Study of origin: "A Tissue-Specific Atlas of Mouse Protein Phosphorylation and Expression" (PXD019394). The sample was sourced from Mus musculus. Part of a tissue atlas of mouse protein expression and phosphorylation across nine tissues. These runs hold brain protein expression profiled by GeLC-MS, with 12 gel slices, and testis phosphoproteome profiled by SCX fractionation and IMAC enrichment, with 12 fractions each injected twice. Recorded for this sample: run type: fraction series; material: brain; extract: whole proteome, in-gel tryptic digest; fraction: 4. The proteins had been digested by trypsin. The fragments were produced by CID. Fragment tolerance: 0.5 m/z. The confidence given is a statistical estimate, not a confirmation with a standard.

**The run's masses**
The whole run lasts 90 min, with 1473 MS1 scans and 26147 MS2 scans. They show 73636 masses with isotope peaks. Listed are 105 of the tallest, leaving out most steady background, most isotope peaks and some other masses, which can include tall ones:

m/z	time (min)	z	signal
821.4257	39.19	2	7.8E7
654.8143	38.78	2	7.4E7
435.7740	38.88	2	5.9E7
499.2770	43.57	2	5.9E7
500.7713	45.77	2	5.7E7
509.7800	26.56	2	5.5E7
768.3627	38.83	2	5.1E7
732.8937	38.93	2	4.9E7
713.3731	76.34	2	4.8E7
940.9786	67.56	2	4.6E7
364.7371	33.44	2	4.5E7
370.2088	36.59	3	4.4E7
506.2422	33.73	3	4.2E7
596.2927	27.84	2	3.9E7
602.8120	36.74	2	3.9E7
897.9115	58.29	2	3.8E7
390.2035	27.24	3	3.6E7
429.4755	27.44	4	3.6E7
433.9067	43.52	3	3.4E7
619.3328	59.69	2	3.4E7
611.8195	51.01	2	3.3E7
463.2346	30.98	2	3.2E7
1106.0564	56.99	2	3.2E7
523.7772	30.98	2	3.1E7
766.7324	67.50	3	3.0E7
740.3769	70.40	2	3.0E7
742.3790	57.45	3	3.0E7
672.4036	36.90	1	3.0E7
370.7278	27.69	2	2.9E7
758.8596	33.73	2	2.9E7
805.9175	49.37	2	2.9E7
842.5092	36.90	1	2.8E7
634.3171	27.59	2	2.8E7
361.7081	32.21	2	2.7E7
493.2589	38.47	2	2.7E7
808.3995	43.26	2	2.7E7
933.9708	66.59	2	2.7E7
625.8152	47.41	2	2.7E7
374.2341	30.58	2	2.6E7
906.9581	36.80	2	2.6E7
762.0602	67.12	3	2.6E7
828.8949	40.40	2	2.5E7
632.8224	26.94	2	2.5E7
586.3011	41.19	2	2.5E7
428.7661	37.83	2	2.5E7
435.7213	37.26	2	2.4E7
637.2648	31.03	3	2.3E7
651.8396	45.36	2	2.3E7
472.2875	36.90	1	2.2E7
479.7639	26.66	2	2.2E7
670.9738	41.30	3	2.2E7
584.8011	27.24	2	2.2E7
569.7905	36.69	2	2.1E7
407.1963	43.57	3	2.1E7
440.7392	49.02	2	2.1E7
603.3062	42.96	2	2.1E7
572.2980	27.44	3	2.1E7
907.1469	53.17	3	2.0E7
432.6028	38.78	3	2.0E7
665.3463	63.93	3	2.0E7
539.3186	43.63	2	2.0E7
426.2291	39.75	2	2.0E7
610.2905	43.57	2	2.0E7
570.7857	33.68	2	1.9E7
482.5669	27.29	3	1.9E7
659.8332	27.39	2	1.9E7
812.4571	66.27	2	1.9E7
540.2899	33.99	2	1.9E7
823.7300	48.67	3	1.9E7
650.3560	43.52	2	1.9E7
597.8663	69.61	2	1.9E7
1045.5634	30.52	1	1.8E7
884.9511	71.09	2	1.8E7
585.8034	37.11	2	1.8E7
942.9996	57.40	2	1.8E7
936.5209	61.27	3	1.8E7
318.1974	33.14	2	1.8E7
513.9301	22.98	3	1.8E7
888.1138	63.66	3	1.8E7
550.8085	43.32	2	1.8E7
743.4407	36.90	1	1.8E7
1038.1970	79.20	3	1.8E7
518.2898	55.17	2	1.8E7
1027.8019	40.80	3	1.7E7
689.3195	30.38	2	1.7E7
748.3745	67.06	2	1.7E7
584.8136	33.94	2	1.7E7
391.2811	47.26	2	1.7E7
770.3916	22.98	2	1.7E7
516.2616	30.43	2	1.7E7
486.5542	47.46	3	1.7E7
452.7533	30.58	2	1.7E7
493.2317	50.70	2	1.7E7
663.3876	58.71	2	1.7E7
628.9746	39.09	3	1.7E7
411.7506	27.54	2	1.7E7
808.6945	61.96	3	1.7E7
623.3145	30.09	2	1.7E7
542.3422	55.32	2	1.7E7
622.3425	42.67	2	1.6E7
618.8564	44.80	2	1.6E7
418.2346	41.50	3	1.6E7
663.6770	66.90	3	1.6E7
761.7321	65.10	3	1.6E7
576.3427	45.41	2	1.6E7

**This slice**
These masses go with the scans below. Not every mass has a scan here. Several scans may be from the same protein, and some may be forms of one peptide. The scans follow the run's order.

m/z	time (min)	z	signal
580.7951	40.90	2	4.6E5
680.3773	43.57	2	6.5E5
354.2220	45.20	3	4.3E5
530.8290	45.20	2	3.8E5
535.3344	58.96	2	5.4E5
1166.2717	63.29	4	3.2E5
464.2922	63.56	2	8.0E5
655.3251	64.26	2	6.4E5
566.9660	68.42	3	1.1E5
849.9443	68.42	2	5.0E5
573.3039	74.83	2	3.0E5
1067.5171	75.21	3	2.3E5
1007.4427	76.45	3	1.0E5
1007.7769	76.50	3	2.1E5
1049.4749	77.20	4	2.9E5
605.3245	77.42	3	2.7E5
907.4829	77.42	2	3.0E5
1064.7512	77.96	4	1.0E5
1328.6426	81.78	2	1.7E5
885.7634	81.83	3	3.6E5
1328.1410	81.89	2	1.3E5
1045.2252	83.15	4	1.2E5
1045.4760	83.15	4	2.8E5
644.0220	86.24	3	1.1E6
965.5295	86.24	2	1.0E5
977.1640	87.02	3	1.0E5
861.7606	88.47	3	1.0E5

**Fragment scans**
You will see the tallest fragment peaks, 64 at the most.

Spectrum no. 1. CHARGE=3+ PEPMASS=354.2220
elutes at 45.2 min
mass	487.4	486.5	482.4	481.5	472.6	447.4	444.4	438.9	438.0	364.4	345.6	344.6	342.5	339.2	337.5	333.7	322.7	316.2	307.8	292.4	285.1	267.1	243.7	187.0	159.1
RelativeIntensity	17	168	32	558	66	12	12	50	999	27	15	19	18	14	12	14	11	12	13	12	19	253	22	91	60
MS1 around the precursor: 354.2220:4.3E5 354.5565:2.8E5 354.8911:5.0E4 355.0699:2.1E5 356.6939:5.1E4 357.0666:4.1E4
Best match: VSFLKPLTR (almost certain, 99%)
Protein: Protein phosphatase 1 regulatory subunit 29 (Elfn2, Q68FM6)
What each peak is: 438.0 [y7^2+], 481.5 [y8^2+], 486.5 [y4], 187.0 [b2], 472.6 [y8-H2O^2+], 159.1 [a2], 364.4 [y6^2+], 487.4 [y4 M+1]

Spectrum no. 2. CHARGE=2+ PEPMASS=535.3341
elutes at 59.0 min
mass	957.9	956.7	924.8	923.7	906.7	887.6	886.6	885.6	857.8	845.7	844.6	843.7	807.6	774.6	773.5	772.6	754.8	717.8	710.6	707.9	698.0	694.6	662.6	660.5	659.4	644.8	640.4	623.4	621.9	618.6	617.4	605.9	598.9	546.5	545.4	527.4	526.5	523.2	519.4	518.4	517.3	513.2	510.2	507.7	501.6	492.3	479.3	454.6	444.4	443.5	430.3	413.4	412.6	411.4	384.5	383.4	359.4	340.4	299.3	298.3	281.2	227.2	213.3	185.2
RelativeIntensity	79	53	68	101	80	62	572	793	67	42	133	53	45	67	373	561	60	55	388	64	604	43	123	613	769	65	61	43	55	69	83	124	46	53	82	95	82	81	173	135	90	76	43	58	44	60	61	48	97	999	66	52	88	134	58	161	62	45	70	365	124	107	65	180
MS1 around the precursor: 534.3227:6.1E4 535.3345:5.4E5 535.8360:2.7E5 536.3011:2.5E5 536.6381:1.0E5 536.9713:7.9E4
Best match: LALLNDALVK (almost certain, 99%)
Protein: BAI1-associated protein 3 (Baiap3, Q80TT2)
What each peak is: 443.5 [y8^2+], 885.6 [y8], 659.4 [y6], 886.6 [y8 M+1], 772.6 [y7], 298.3 [b3], 185.2 [b2], 383.4 [a4], 411.4 [b4], 281.2 [b3-NH3], 923.7 [b9], 545.4 [y5], 526.5 [precursor-H2O^2+], 906.7 [b9-NH3], 924.8 [b9 M+1], 430.3 [y4], 359.4 [y3], 640.4 [b6], 956.7 [y9], 807.6 [b8-NH3], 623.4 [b6-NH3]

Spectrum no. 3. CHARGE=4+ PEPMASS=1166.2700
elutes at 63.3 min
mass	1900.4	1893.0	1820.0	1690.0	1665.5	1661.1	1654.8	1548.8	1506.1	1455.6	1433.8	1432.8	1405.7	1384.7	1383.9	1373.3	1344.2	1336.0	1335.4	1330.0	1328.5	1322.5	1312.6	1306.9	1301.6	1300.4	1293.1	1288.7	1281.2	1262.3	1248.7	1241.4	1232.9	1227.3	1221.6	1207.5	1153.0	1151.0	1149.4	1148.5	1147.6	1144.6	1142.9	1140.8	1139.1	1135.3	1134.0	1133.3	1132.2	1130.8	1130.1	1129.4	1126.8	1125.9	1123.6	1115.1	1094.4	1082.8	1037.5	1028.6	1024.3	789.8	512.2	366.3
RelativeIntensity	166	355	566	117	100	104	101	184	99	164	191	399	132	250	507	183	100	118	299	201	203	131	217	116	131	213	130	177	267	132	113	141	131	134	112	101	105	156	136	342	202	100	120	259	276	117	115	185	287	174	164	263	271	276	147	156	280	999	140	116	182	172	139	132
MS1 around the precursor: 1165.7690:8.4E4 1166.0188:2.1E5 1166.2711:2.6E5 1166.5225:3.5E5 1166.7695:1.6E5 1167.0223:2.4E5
Best match: no peptide assigned

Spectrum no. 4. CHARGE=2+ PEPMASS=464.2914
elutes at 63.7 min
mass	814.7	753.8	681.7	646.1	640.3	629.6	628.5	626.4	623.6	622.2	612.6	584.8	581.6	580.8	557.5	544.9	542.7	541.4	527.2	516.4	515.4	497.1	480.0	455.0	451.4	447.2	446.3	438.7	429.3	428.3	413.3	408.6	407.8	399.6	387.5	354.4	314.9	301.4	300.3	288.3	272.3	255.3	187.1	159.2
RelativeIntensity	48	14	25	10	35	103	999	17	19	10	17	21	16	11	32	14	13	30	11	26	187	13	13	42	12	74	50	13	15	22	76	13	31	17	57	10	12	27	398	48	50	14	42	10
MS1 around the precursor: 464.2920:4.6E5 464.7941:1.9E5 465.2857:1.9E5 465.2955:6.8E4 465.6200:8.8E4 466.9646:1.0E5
Best match: LWLQVLR (almost certain, 99%)
Protein: BAI1-associated protein 3 (Baiap3, Q80TT2)
What each peak is: 628.5 [y5], 300.3 [b2], 515.4 [y4], 629.6 [y5 M+1], 413.3 [b3], 387.5 [y3], 272.3 [a2], 814.7 [y6], 288.3 [y2], 407.8 [y6^2+], 541.4 [b4], 516.4 [y4 M+1]

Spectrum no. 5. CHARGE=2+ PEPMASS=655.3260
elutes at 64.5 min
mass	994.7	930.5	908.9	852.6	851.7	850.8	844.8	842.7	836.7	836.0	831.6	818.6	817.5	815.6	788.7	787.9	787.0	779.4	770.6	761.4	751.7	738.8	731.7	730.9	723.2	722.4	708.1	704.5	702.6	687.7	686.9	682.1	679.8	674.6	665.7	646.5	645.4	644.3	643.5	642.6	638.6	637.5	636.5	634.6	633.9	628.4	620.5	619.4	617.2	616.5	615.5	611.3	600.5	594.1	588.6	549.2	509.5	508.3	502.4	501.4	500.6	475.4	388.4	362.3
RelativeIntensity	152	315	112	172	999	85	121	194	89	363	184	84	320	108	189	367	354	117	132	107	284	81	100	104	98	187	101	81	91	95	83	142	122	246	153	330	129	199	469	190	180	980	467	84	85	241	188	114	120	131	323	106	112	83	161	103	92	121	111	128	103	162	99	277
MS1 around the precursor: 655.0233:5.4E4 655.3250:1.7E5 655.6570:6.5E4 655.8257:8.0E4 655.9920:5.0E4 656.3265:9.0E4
Best match: EWYDQLLNTK (highly likely, 90%)
Protein: BAI1-associated protein 3 (Baiap3, Q80TT2)
What each peak is: 646.5 [precursor-H2O^2+], 817.5 [b6-H2O], 930.5 [b7-H2O], 362.3 [y3], 722.4 [b5], 831.6 [y7], 475.4 [y4], 588.6 [y5], 994.7 [y8], 723.2 [b5 M+1], 818.6 [b6-H2O M+1]

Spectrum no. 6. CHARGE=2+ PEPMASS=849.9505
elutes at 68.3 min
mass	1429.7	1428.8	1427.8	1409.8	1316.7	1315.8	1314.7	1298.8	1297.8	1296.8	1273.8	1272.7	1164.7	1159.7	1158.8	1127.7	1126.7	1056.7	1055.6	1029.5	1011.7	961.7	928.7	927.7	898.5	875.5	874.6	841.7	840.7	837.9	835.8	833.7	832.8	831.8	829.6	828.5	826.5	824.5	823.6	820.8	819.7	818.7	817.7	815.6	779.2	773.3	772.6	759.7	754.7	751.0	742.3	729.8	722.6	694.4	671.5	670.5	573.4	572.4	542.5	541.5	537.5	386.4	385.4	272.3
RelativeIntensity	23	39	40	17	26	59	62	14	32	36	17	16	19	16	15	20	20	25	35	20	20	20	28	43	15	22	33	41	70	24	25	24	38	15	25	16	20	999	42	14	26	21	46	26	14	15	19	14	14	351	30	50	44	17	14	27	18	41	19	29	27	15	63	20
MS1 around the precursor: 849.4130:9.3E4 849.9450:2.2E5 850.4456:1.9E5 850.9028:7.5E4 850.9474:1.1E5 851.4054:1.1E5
Best match: GLAWSEGASGLEGVLPR (almost certain, 99%)
Protein: BAI1-associated protein 3 (Baiap3, Q80TT2)
What each peak is: 840.7 [y8], 385.4 [y3], 1314.7 [b14], 1315.8 [b14 M+1], 927.7 [y9], 823.6 [y8-NH3], 841.7 [y8 M+1], 1427.8 [b15], 1428.8 [b15 M+1], 1296.8 [b14-H2O], 1055.6 [y11], 1297.8 [b14-H2O M+1], 541.5 [y5], 928.7 [y9 M+1], 670.5 [y6], 1056.7 [y11 M+1], 1011.7 [b11-H2O], 1409.8 [b15-H2O], 386.4 [y3 M+1], 898.5 [b10-H2O], 671.5 [y6 M+1]

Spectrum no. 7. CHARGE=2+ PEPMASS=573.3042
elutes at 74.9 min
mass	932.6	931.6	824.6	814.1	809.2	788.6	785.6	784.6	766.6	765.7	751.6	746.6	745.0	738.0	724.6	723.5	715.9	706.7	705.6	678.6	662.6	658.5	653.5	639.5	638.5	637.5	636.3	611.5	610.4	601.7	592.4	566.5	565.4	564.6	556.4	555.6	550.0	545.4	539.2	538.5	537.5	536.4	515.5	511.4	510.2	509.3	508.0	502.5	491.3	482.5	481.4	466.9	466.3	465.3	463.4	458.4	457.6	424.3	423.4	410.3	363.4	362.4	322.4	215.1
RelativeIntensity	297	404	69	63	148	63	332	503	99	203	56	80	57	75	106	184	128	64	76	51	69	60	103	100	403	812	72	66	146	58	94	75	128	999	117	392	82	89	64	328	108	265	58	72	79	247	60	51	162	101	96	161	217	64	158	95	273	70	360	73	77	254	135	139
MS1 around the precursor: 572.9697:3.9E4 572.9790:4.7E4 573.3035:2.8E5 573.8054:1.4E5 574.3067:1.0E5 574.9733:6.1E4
Best match: VDFFTLTFR (almost certain, 99%)
Protein: BAI1-associated protein 3 (Baiap3, Q80TT2)
What each peak is: 564.6 [precursor-H2O^2+], 637.5 [y5], 784.6 [y6], 931.6 [y7], 638.5 [y5 M+1], 423.4 [y3], 785.6 [y6 M+1], 932.6 [y7 M+1], 536.4 [y4], 362.4 [b3], 509.3 [b4], 466.3 [y7^2+], 723.5 [b6], 491.3 [b4-H2O], 610.4 [b5], 215.1 [b2], 322.4 [y2], 537.5 [y4 M+1], 724.6 [b6 M+1], 592.4 [b5-H2O], 510.2 [b4 M+1], 363.4 [b3 M+1], 705.6 [b6-H2O], 424.3 [y3 M+1], 824.6 [b7], 611.5 [b5 M+1]

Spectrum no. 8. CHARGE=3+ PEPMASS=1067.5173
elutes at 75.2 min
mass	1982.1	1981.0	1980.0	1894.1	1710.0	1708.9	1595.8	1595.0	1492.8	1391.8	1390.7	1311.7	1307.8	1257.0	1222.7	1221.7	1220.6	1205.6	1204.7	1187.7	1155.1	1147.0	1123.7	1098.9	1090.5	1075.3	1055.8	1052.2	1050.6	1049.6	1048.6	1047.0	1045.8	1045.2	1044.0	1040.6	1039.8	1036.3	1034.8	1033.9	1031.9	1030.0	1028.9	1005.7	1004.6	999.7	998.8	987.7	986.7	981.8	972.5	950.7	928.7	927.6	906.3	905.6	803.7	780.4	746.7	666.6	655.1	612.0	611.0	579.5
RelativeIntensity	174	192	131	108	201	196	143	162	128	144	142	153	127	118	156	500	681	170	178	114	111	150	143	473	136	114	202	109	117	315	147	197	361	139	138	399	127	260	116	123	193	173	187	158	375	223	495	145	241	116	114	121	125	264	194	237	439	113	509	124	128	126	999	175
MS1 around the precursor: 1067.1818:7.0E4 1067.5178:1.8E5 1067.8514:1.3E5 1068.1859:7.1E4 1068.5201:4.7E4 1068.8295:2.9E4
Best match: GGTSPYNTLIAESVGFNPSSPPVFNSPGSYR with an M+1 precursor (about even, 60%); GGTSPYNTLIAESVGFN[Deamidated]PSSPPVFNSPGSYR (less likely, 15%)
The extra dalton could be deamidation or an isotope peak.
Protein: Adhesion G protein-coupled receptor L1 (Adgrl1, Q80TR1), if the peptide is right
What each peak is (top candidate): 611.0 [y11^2+], 1220.6 [y11], 746.7 [y14^2+], 1221.7 [y11 M+1], 998.8 [y19^2+], 1098.9 [y21^2+], 803.7 [y15^2+], 1004.6 [b10], 927.6 [y8], 986.7 [b10-H2O], 905.6 [y17^2+], 1710.0 [b17 M+1], 1708.9 [b17], 1981.0 [b20 M+1], 1204.7 [b12], 579.5 [y5], 1205.6 [b12 M+1], 1595.0 [b16], 1005.7 [b10 M+1], 987.7 [b10-H2O M+1], 1391.8 [y26-H2O^2+], 1123.7 [y10], 1595.8 [b16 M+1], 1390.7 [b14], 1980.0 [b20], 1492.8 [y28^2+], 1307.8 [y12], 928.7 [y8 M+1], 666.6 [y6], 981.8 [b20-H2O^2+], 1187.7 [b12-NH3], 780.4 [y7], 1155.1 [y22^2+]

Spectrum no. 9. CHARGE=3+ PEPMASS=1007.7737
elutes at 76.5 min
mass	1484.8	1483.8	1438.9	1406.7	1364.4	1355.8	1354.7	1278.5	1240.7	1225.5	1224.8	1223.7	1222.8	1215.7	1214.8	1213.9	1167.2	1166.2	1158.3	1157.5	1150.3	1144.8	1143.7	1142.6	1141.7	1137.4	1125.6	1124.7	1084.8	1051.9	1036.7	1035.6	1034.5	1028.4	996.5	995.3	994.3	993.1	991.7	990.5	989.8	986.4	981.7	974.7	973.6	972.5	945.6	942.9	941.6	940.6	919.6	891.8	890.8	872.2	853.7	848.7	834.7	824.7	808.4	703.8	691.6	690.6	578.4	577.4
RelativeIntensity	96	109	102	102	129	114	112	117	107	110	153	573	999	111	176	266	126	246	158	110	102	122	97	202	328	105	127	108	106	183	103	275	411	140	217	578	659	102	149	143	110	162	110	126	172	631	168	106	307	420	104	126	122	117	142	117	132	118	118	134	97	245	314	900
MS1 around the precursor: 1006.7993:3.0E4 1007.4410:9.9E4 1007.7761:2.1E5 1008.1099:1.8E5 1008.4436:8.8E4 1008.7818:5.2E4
Best match: TDDKIC[Carbamidomethyl]DADPFQMENVQ[Deamidated]C[Carbamidomethyl]YLPDAFK (about even, 45%); TDDKIC[Carbamidomethyl]DADPFQMENVQC[Carbamidomethyl]YLPDAFK with an M+1 precursor (less likely, 25%); TDDKIC[Carbamidomethyl]DADPFQMEN[Deamidated]VQC[Carbamidomethyl]YLPDAFK (less likely, 20%)
Protein: Adhesion G protein-coupled receptor L1 (Adgrl1, Q80TR1)
What each peak is (top candidate): 577.4 [y5], 994.3 [y16^2+], 940.6 [b16^2+], 1034.5 [b9], 578.4 [y5 M+1], 1035.6 [b9 M+1], 690.6 [y6], 1051.9 [y17^2+], 853.7 [y7], 703.8 [b12^2+], 890.8 [b15^2+], 808.4 [y13^2+], 1278.5 [b11], 1355.8 [y11], 1225.5 [y20^2+], 919.6 [b8], 1406.7 [b12], 691.6 [y6 M+1]

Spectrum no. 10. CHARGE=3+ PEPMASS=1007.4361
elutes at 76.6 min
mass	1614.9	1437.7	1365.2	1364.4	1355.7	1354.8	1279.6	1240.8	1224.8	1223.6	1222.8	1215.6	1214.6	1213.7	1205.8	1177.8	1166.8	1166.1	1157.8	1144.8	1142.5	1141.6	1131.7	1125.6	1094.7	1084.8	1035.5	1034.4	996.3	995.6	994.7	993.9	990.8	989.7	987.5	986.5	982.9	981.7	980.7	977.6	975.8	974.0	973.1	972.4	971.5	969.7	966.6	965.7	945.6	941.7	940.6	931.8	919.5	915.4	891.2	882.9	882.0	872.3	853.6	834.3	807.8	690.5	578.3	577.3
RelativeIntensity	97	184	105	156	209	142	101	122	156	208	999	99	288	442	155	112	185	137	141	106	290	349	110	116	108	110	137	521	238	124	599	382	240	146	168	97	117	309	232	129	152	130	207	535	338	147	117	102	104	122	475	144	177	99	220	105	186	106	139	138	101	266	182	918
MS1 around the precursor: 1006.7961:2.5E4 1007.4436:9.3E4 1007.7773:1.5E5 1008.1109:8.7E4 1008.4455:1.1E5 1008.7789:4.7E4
Best match: TDDKIC[Carbamidomethyl]DADPFQMENVQC[Carbamidomethyl]YLPDAFK (highly likely, 90%)
Protein: Adhesion G protein-coupled receptor L1 (Adgrl1, Q80TR1)
What each peak is: 1222.8 [b20^2+], 577.3 [y5], 1034.4 [b9], 940.6 [b16^2+], 1213.7 [b20-H2O^2+], 993.9 [y16^2+], 1141.6 [y9], 1142.5 [y9 M+1], 690.5 [y6], 882.0 [b15-H2O^2+], 1437.7 [b24^2+], 578.3 [y5 M+1], 919.5 [b8], 1364.4 [b23^2+], 1354.8 [y11], 853.6 [y7], 834.3 [b14^2+], 1166.1 [b19^2+], 1035.5 [b9 M+1], 1240.8 [y10], 1084.8 [b18^2+], 1131.7 [b10], 1144.8 [y19^2+], 872.3 [y14^2+], 945.6 [y15^2+], 807.8 [y13^2+], 1614.9 [y13]

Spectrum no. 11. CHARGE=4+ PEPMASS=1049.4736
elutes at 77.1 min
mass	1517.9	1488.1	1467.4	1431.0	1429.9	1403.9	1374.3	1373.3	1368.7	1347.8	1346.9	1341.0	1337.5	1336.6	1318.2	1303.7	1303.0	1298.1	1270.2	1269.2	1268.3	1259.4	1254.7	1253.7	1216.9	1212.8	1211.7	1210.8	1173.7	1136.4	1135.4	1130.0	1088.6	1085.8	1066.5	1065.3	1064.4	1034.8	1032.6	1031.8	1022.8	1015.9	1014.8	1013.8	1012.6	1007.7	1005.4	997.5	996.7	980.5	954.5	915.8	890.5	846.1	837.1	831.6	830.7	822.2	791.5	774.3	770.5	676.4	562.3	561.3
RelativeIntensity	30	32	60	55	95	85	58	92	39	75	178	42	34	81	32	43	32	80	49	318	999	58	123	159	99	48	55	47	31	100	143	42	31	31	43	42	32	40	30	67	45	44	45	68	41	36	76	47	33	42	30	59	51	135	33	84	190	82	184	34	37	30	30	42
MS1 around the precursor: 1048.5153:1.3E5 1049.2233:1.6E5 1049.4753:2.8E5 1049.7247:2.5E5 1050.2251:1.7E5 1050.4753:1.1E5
Best match: SC[Carbamidomethyl]IHNFM[Oxidation]ATPEFLINDYTHNIPLIDDTDVDENEER with an M+1 precursor (more likely than not, 65%); SC[Carbamidomethyl]IHNFM[Oxidation]ATPEFLIN[Deamidated]DYTHNIPLIDDTDVDENEER (less likely, 15%); SC[Carbamidomethyl]IHN[Deamidated]FM[Oxidation]ATPEFLINDYTHNIPLIDDTDVDENEER (less likely, 10%)
The extra dalton could be deamidation or an isotope peak.
Protein: Calcium-transporting ATPase (Atp2b3, Q0VF55)
What each peak is (top candidate): 1268.3 [b21^2+], 830.7 [y14^2+ or b14-H2O^2+], 791.5 [y6], 1135.4 [b29^3+ or y19-H2O^2+], 846.1 [b21^3+], 1216.9 [b31^3+], 1429.9 [b24^2+], 1373.3 [b23^2+], 1336.6 [y11], 1005.4 [y8], 1211.7 [b20^2+], 890.5 [y7], 1012.6 [y17^2+], 1337.5 [y11 M+1], 676.4 [y5]

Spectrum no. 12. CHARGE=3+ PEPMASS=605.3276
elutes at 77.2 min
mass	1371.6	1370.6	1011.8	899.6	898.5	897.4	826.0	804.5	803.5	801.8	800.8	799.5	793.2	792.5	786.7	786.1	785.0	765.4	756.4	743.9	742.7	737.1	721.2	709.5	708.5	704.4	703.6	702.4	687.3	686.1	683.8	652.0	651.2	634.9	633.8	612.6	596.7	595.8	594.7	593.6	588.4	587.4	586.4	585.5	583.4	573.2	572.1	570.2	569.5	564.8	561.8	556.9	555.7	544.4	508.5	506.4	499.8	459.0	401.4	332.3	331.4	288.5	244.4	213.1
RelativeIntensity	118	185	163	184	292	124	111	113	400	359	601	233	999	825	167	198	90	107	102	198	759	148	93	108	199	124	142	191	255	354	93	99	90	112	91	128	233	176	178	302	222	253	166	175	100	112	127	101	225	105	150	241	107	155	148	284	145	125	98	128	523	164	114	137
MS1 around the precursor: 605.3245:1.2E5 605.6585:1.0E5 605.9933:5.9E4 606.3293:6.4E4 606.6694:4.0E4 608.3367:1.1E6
Best match: LVAEEAWVLTEELSPK (highly likely, 90%)
Protein: BAI1-associated protein 3 (Baiap3, Q80TT2)
What each peak is: 792.5 [y14-H2O^2+], 742.7 [b13^2+], 331.4 [y3], 803.5 [y7], 686.1 [b12^2+], 898.5 [b8], 506.4 [b9^2+], 556.9 [b10^2+], 799.5 [b7], 786.1 [b14^2+], 702.4 [y6], 1370.6 [b12], 899.6 [b8 M+1], 508.5 [y9^2+], 213.1 [b2], 612.6 [b11-H2O^2+], 459.0 [y8^2+], 1371.6 [b12 M+1], 244.4 [y2], 804.5 [y7 M+1]

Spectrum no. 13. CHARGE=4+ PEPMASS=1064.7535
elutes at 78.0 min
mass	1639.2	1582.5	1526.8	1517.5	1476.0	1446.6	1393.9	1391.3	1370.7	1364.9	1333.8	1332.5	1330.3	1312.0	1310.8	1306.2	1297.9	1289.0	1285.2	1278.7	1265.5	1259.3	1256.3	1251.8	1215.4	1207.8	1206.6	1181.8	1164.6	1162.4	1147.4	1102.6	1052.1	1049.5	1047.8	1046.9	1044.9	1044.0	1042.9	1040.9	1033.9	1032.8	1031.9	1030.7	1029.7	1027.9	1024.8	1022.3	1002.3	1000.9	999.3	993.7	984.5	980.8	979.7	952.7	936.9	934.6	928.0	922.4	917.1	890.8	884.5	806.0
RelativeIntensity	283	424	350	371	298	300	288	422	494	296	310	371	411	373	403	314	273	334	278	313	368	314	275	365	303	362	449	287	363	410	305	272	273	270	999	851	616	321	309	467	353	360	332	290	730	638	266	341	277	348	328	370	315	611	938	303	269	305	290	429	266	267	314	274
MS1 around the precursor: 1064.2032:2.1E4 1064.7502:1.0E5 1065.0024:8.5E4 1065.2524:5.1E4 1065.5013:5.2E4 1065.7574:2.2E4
Best match: TASAKPDVALLDTQDVENMSDDDGWQFVNLGDQQSFGIK with an M+1 precursor (about even, 55%); TASAKPDVALLDTQDVENMSDDDGWQFVN[Deamidated]LGDQQSFGIK (less likely, 15%); TASAKPDVALLDTQDVENMSDDDGWQ[Deamidated]FVNLGDQQSFGIK (less likely, 10%); TASAKPDVALLDTQDVEN[Deamidated]MSDDDGWQFVNLGDQQSFGIK (less likely, 10%)
The extra dalton could be deamidation or an isotope peak.
Protein: Ran-binding protein 6 (Ranbp6, Q8BIV3)
What each peak is (top candidate): 979.7 [y9], 980.8 [y9 M+1], 1206.6 [y11], 922.4 [y8], 1582.5 [b29^2+], 1207.8 [y11 M+1], 1526.8 [b15], 1000.9 [b19^2+], 1044.0 [b20^2+], 1476.0 [b27^2+], 1364.9 [y24^2+], 1639.2 [b30^2+], 1049.5 [b11-H2O]

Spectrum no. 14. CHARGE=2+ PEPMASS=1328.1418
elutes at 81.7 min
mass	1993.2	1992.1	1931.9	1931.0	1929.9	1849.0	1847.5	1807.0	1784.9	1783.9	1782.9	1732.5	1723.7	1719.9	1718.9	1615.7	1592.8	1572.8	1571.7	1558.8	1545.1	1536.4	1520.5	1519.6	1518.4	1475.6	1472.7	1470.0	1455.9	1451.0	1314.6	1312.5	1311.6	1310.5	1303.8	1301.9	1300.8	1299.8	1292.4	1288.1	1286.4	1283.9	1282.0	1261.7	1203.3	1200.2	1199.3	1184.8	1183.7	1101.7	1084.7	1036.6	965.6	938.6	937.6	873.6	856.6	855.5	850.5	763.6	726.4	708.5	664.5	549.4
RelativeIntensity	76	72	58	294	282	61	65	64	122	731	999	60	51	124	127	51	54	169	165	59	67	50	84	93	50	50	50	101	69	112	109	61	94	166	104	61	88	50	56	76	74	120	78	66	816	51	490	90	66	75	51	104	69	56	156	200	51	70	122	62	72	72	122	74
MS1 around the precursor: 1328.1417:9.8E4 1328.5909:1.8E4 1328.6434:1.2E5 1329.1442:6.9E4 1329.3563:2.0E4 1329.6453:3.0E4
Best match: EEPVSLAFPNPYQFVSSVDYNPR (almost certain, 99%)
Protein: Adhesion G protein-coupled receptor L1 (Adgrl1, Q80TR1)
What each peak is: 1782.9 [y15], 1783.9 [y15 M+1], 1199.3 [y21^2+], 1931.0 [y16 M+1], 1929.9 [y16], 873.6 [b8], 1572.8 [y13 M+1], 1571.7 [y13], 937.6 [y8], 1718.9 [b15], 1719.9 [b15 M+1], 664.5 [y5], 850.5 [y7], 1036.6 [y9], 1993.2 [b18 M+1], 549.4 [y4], 1992.1 [b18], 708.5 [b7-H2O], 726.4 [b7], 855.5 [b8-H2O], 965.6 [y16^2+], 1455.9 [b13-NH3], 1183.7 [y10], 763.6 [y6], 938.6 [y8 M+1], 1084.7 [b10], 1472.7 [b13]

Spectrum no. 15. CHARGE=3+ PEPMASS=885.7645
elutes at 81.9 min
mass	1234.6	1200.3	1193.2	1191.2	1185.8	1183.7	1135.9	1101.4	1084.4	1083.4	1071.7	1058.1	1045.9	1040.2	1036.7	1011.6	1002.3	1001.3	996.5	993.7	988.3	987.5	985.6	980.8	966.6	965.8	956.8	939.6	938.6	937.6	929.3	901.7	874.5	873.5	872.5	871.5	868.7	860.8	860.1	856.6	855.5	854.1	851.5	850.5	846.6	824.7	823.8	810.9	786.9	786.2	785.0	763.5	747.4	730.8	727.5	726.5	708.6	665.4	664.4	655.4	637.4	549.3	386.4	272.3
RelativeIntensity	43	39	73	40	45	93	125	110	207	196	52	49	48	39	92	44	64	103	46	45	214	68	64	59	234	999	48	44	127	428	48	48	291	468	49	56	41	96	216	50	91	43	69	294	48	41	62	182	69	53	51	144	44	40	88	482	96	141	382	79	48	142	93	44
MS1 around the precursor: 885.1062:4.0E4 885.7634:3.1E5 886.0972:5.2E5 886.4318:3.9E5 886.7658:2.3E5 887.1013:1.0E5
Same neutral mass as scan 14, at another charge and at about the same time. Recurring here: that scan's y4, y5, y6, y7, y8, y9, y10 and y16^2+.
Best match: EEPVSLAFPNPYQFVSSVDYNPR (almost certain, 99%)
Protein: Adhesion G protein-coupled receptor L1 (Adgrl1, Q80TR1)
What each peak is: 965.8 [y16^2+], 726.5 [b7], 873.5 [b8], 937.6 [y8], 664.4 [y5], 850.5 [y7], 874.5 [b8 M+1], 860.1 [b15^2+], 810.9 [b14^2+], 763.5 [y6], 549.3 [y4], 665.4 [y5 M+1], 938.6 [y8 M+1], 1135.9 [b20^2+], 1101.4 [y19^2+], 1001.3 [y17^2+], 386.4 [y3], 1183.7 [y10], 1036.7 [y9], 855.5 [b8-H2O], 727.5 [b7 M+1], 655.4 [b6], 851.5 [y7 M+1], 856.6 [b8-H2O M+1], 637.4 [b6-H2O], 996.5 [b18^2+], 272.3 [y2]

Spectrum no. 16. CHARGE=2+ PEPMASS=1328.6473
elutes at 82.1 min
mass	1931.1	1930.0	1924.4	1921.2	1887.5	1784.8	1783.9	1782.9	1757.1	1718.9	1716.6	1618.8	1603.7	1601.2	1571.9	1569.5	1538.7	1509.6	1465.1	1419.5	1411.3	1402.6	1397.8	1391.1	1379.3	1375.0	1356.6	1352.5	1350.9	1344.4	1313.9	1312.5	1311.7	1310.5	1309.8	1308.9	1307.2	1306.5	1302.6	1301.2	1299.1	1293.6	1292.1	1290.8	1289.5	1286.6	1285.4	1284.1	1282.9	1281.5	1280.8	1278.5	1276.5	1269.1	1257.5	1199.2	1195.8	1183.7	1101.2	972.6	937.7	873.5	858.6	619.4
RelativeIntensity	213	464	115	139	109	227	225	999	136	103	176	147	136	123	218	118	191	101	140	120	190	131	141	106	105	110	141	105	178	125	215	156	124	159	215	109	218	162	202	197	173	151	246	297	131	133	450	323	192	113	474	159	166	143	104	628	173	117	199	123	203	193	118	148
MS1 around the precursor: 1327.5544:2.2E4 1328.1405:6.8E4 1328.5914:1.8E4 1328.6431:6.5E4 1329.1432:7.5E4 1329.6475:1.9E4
Best match: EEPVSLAFPNPYQFVSSVDYNPR with an M+1 precursor (more likely than not, 75%)
Protein: Adhesion G protein-coupled receptor L1 (Adgrl1, Q80TR1), if the peptide is right
What each peak is: 1782.9 [y15], 1199.2 [y21^2+], 1930.0 [y16], 1783.9 [y15 M+1], 1571.9 [y13], 1931.1 [y16 M+1], 1101.2 [y19^2+], 873.5 [b8], 1293.6 [y11-H2O], 1311.7 [y11], 1183.7 [y10], 1718.9 [b15]

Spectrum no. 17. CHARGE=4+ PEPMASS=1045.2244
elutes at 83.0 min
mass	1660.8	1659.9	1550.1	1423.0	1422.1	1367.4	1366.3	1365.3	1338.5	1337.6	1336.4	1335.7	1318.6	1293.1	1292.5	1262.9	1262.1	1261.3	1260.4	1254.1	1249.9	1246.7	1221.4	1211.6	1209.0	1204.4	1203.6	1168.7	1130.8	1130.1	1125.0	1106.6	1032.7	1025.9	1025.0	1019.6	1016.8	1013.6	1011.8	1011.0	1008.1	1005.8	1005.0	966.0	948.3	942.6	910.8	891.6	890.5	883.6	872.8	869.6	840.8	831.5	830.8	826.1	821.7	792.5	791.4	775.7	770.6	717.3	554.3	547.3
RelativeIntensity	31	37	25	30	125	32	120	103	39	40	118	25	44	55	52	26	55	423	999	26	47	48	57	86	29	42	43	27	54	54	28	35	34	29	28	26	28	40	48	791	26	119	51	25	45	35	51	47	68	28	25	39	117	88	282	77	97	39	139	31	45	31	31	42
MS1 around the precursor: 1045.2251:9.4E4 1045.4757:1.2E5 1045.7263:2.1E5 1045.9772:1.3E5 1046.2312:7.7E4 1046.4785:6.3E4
Best match: SC[Carbamidomethyl]IHNFMATPEFLINDYTHNIPLIDDTDVDENEER (highly likely, 90%)
Protein: Calcium-transporting ATPase (Atp2b3, Q0VF55)
What each peak is: 1260.4 [b21^2+], 830.8 [y14^2+], 791.4 [y6], 1422.1 [b24^2+], 1005.8 [y8], 1336.4 [y11], 840.8 [b21^3+], 1365.3 [b23^2+], 1211.6 [b31^3+], 1221.4 [y10], 1318.6 [y11-H2O], 547.3 [y4], 1337.6 [y11 M+1], 792.5 [y6 M+1], 1659.9 [y14], 1106.6 [y9], 1660.8 [y14 M+1]

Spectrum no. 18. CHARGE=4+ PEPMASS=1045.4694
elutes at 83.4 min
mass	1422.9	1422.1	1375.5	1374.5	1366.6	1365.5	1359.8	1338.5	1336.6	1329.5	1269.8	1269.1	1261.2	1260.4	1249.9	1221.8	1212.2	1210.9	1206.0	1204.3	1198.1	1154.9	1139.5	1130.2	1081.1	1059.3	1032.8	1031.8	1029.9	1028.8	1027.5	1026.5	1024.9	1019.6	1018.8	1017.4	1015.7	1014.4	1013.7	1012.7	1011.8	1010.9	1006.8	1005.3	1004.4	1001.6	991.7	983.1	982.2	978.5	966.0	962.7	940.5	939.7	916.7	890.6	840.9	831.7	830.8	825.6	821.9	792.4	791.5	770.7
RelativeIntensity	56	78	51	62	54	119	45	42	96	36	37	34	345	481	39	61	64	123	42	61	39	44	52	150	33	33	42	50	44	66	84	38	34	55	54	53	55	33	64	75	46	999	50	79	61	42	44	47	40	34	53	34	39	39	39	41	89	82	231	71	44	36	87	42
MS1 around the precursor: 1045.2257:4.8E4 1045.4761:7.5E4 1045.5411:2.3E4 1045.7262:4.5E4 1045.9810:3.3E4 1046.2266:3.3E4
Best match: SC[Carbamidomethyl]IHN[Deamidated]FMATPEFLINDYTHNIPLIDDTDVDENEER (less likely, 35%); SC[Carbamidomethyl]IHNFMATPEFLINDYTHN[Deamidated]IPLIDDTDVDENEER (less likely, 20%); SC[Carbamidomethyl]IHNFMATPEFLIN[Deamidated]DYTHNIPLIDDTDVDENEER (less likely, 15%)
Same sequence; the site is what is uncertain.
Protein: Calcium-transporting ATPase (Atp2b3, Q0VF55), if the peptide is right
What each peak is (top candidate): 1260.4 [b21^2+], 830.8 [y14^2+], 1365.5 [b23^2+], 1336.6 [y11], 840.9 [b21^3+], 791.5 [y6], 792.4 [y6 M+1]

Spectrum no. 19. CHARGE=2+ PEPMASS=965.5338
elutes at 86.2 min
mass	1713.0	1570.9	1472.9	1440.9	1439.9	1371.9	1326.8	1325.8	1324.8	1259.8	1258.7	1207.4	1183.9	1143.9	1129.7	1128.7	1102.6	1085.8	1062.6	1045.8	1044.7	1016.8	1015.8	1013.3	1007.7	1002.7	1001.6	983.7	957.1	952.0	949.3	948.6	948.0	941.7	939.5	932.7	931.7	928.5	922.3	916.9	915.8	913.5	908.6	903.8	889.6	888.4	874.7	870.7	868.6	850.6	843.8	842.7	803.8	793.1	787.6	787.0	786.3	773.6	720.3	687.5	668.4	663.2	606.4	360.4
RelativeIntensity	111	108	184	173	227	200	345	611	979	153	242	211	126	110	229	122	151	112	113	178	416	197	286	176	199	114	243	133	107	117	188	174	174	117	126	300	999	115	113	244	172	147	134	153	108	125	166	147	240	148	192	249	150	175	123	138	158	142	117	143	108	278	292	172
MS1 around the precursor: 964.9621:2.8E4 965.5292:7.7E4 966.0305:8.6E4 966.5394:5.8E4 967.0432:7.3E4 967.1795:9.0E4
Best match: VFLMDPVIFTVAHLEAK (almost certain, 99%)
Protein: Adhesion G protein-coupled receptor L1 (Adgrl1, Q80TR1)
What each peak is: 1324.8 [y12], 1325.8 [y12 M+1], 1044.7 [b9-H2O], 606.4 [b5], 1015.8 [y9], 663.2 [y12^2+], 842.7 [y15^2+], 868.6 [y8], 1439.9 [y13], 1016.8 [y9 M+1], 1045.8 [b9-H2O M+1], 1440.9 [y13 M+1], 360.4 [b3], 786.3 [y14^2+], 850.6 [y8-H2O], 1128.7 [y10], 1062.6 [b9], 1713.0 [b15], 1570.9 [y14], 668.4 [y6]

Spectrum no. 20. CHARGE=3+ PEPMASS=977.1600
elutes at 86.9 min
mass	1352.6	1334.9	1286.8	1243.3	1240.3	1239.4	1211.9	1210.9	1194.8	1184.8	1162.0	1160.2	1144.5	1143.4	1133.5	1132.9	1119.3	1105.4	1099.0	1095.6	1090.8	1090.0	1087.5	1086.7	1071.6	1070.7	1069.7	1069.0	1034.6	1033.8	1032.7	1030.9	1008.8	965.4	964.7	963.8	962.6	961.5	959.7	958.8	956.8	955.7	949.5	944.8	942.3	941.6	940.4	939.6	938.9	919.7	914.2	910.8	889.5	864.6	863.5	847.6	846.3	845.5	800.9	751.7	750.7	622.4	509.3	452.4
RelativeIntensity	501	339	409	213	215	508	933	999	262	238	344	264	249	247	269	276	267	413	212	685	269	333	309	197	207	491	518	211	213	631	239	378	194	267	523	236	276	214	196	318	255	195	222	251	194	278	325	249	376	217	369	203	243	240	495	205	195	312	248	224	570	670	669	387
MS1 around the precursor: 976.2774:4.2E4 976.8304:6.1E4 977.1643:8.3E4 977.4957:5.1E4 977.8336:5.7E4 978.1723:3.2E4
Best match: NEISYIEDGAFLGQTSLQVLQLGYNR with an M+1 precursor (more likely than not, 75%); NEISYIEDGAFLGQ[Deamidated]TSLQVLQLGYNR (less likely, 5%)
Protein: Protein phosphatase 1 regulatory subunit 29 (Elfn2, Q68FM6)
What each peak is (top candidate): 1210.9 [b22^2+], 622.4 [y5], 509.3 [y4], 1033.8 [b19^2+], 750.7 [y6], 1239.4 [b23^2+ or b11], 1352.6 [b12], 863.5 [y7], 1105.4 [y20^2+], 1286.8 [y23^2+], 452.4 [y3], 1162.0 [y21^2+], 1090.0 [b20^2+], 845.5 [y15^2+ or y7-H2O], 962.6 [y8], 1090.8 [y9], 864.6 [y7 M+1], 751.7 [y6 M+1], 1243.3 [y22^2+]

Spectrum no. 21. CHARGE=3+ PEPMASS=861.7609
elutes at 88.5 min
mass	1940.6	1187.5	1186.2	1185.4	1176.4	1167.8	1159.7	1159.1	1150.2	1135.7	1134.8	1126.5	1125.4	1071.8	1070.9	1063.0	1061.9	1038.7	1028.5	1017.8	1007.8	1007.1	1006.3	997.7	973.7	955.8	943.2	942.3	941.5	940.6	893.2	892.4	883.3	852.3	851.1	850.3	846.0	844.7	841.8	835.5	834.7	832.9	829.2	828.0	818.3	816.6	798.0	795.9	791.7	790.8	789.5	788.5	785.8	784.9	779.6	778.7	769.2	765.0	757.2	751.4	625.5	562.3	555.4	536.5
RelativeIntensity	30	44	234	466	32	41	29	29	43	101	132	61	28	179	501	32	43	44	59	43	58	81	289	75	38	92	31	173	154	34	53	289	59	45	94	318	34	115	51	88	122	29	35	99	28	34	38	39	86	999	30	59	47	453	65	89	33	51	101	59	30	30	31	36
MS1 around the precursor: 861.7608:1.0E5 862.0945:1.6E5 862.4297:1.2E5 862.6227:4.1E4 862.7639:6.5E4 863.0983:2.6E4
Best match: TLTQEEVEM[Oxidation]LYEEALYTVLHR (highly likely, 90%)
Protein: BAI1-associated protein 3 (Baiap3, Q80TT2)
What each peak is: 790.8 [y19^3+], 1070.9 [y17^2+ or b18-H2O^2+], 1185.4 [y19^2+], 1006.3 [y16^2+], 892.4 [y14^2+], 941.5 [y15^2+], 1134.8 [y18^2+], 788.5 [y6], 841.8 [b14^2+], 555.4 [b5-H2O], 789.5 [y6 M+1], 625.5 [y5], 832.9 [b14-H2O^2+]

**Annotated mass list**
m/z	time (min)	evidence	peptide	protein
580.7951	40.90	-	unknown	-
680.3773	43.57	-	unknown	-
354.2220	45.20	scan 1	VSFLKPLTR	Elfn2
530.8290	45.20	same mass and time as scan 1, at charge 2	VSFLKPLTR	Elfn2
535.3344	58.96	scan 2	LALLNDALVK	Baiap3
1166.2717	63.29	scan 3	unknown	-
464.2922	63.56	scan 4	LWLQVLR	Baiap3
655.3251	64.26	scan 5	EWYDQLLNTK	Baiap3
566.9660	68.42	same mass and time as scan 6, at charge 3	GLAWSEGASGLEGVLPR	Baiap3
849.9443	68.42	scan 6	GLAWSEGASGLEGVLPR	Baiap3
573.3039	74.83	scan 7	VDFFTLTFR	Baiap3
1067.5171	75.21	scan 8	GGTSPYNTLIAESVGFNPSSPPVFNSPGSYR with an M+1 precursor (uncertain)	Adgrl1, if the peptide is right
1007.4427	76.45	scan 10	TDDKIC[Carbamidomethyl]DADPFQMENVQC[Carbamidomethyl]YLPDAFK	Adgrl1
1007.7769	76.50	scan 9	TDDKIC[Carbamidomethyl]DADPFQMENVQ[Deamidated]C[Carbamidomethyl]YLPDAFK (modification uncertain)	Adgrl1
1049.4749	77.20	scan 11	SC[Carbamidomethyl]IHNFM[Oxidation]ATPEFLINDYTHNIPLIDDTDVDENEER with an M+1 precursor (uncertain)	Atp2b3
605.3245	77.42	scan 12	LVAEEAWVLTEELSPK	Baiap3
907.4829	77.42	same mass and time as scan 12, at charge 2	LVAEEAWVLTEELSPK	Baiap3
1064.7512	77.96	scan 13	TASAKPDVALLDTQDVENMSDDDGWQFVNLGDQQSFGIK with an M+1 precursor (uncertain)	Ranbp6
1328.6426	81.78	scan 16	EEPVSLAFPNPYQFVSSVDYNPR with an M+1 precursor (uncertain)	Adgrl1, if the peptide is right
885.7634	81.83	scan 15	EEPVSLAFPNPYQFVSSVDYNPR	Adgrl1
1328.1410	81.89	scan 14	EEPVSLAFPNPYQFVSSVDYNPR	Adgrl1
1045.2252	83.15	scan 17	SC[Carbamidomethyl]IHNFMATPEFLINDYTHNIPLIDDTDVDENEER	Atp2b3
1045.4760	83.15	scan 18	SC[Carbamidomethyl]IHN[Deamidated]FMATPEFLINDYTHNIPLIDDTDVDENEER (only a guess)	Atp2b3, if the peptide is right
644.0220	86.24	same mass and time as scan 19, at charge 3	VFLMDPVIFTVAHLEAK	Adgrl1
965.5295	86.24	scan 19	VFLMDPVIFTVAHLEAK	Adgrl1
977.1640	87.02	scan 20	NEISYIEDGAFLGQTSLQVLQLGYNR with an M+1 precursor (modification uncertain)	Elfn2
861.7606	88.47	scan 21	TLTQEEVEM[Oxidation]LYEEALYTVLHR	Baiap3

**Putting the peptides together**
- Scans 1 and 20: 2 peptides of Protein phosphatase 1 regulatory subunit 29 (Elfn2, Q68FM6). These scans cover residues 89-114 and 731-739 of its 823 residues.
- Scans 2, 4, 5, 6, 7, 12 and 21: 7 peptides of BAI1-associated protein 3 (Baiap3, Q80TT2). These scans cover residues 93-113, 537-546, 588-596, 601-616, 665-671, 786-802 and 865-874 of its 1150 residues.
- Scans 9, 10, 14, 15 and 19: 3 peptides of Adhesion G protein-coupled receptor L1 (Adgrl1, Q80TR1). These scans cover residues 66-90, 350-372 and 773-789 of its 1466 residues. Scans 8 and 16 may belong here too.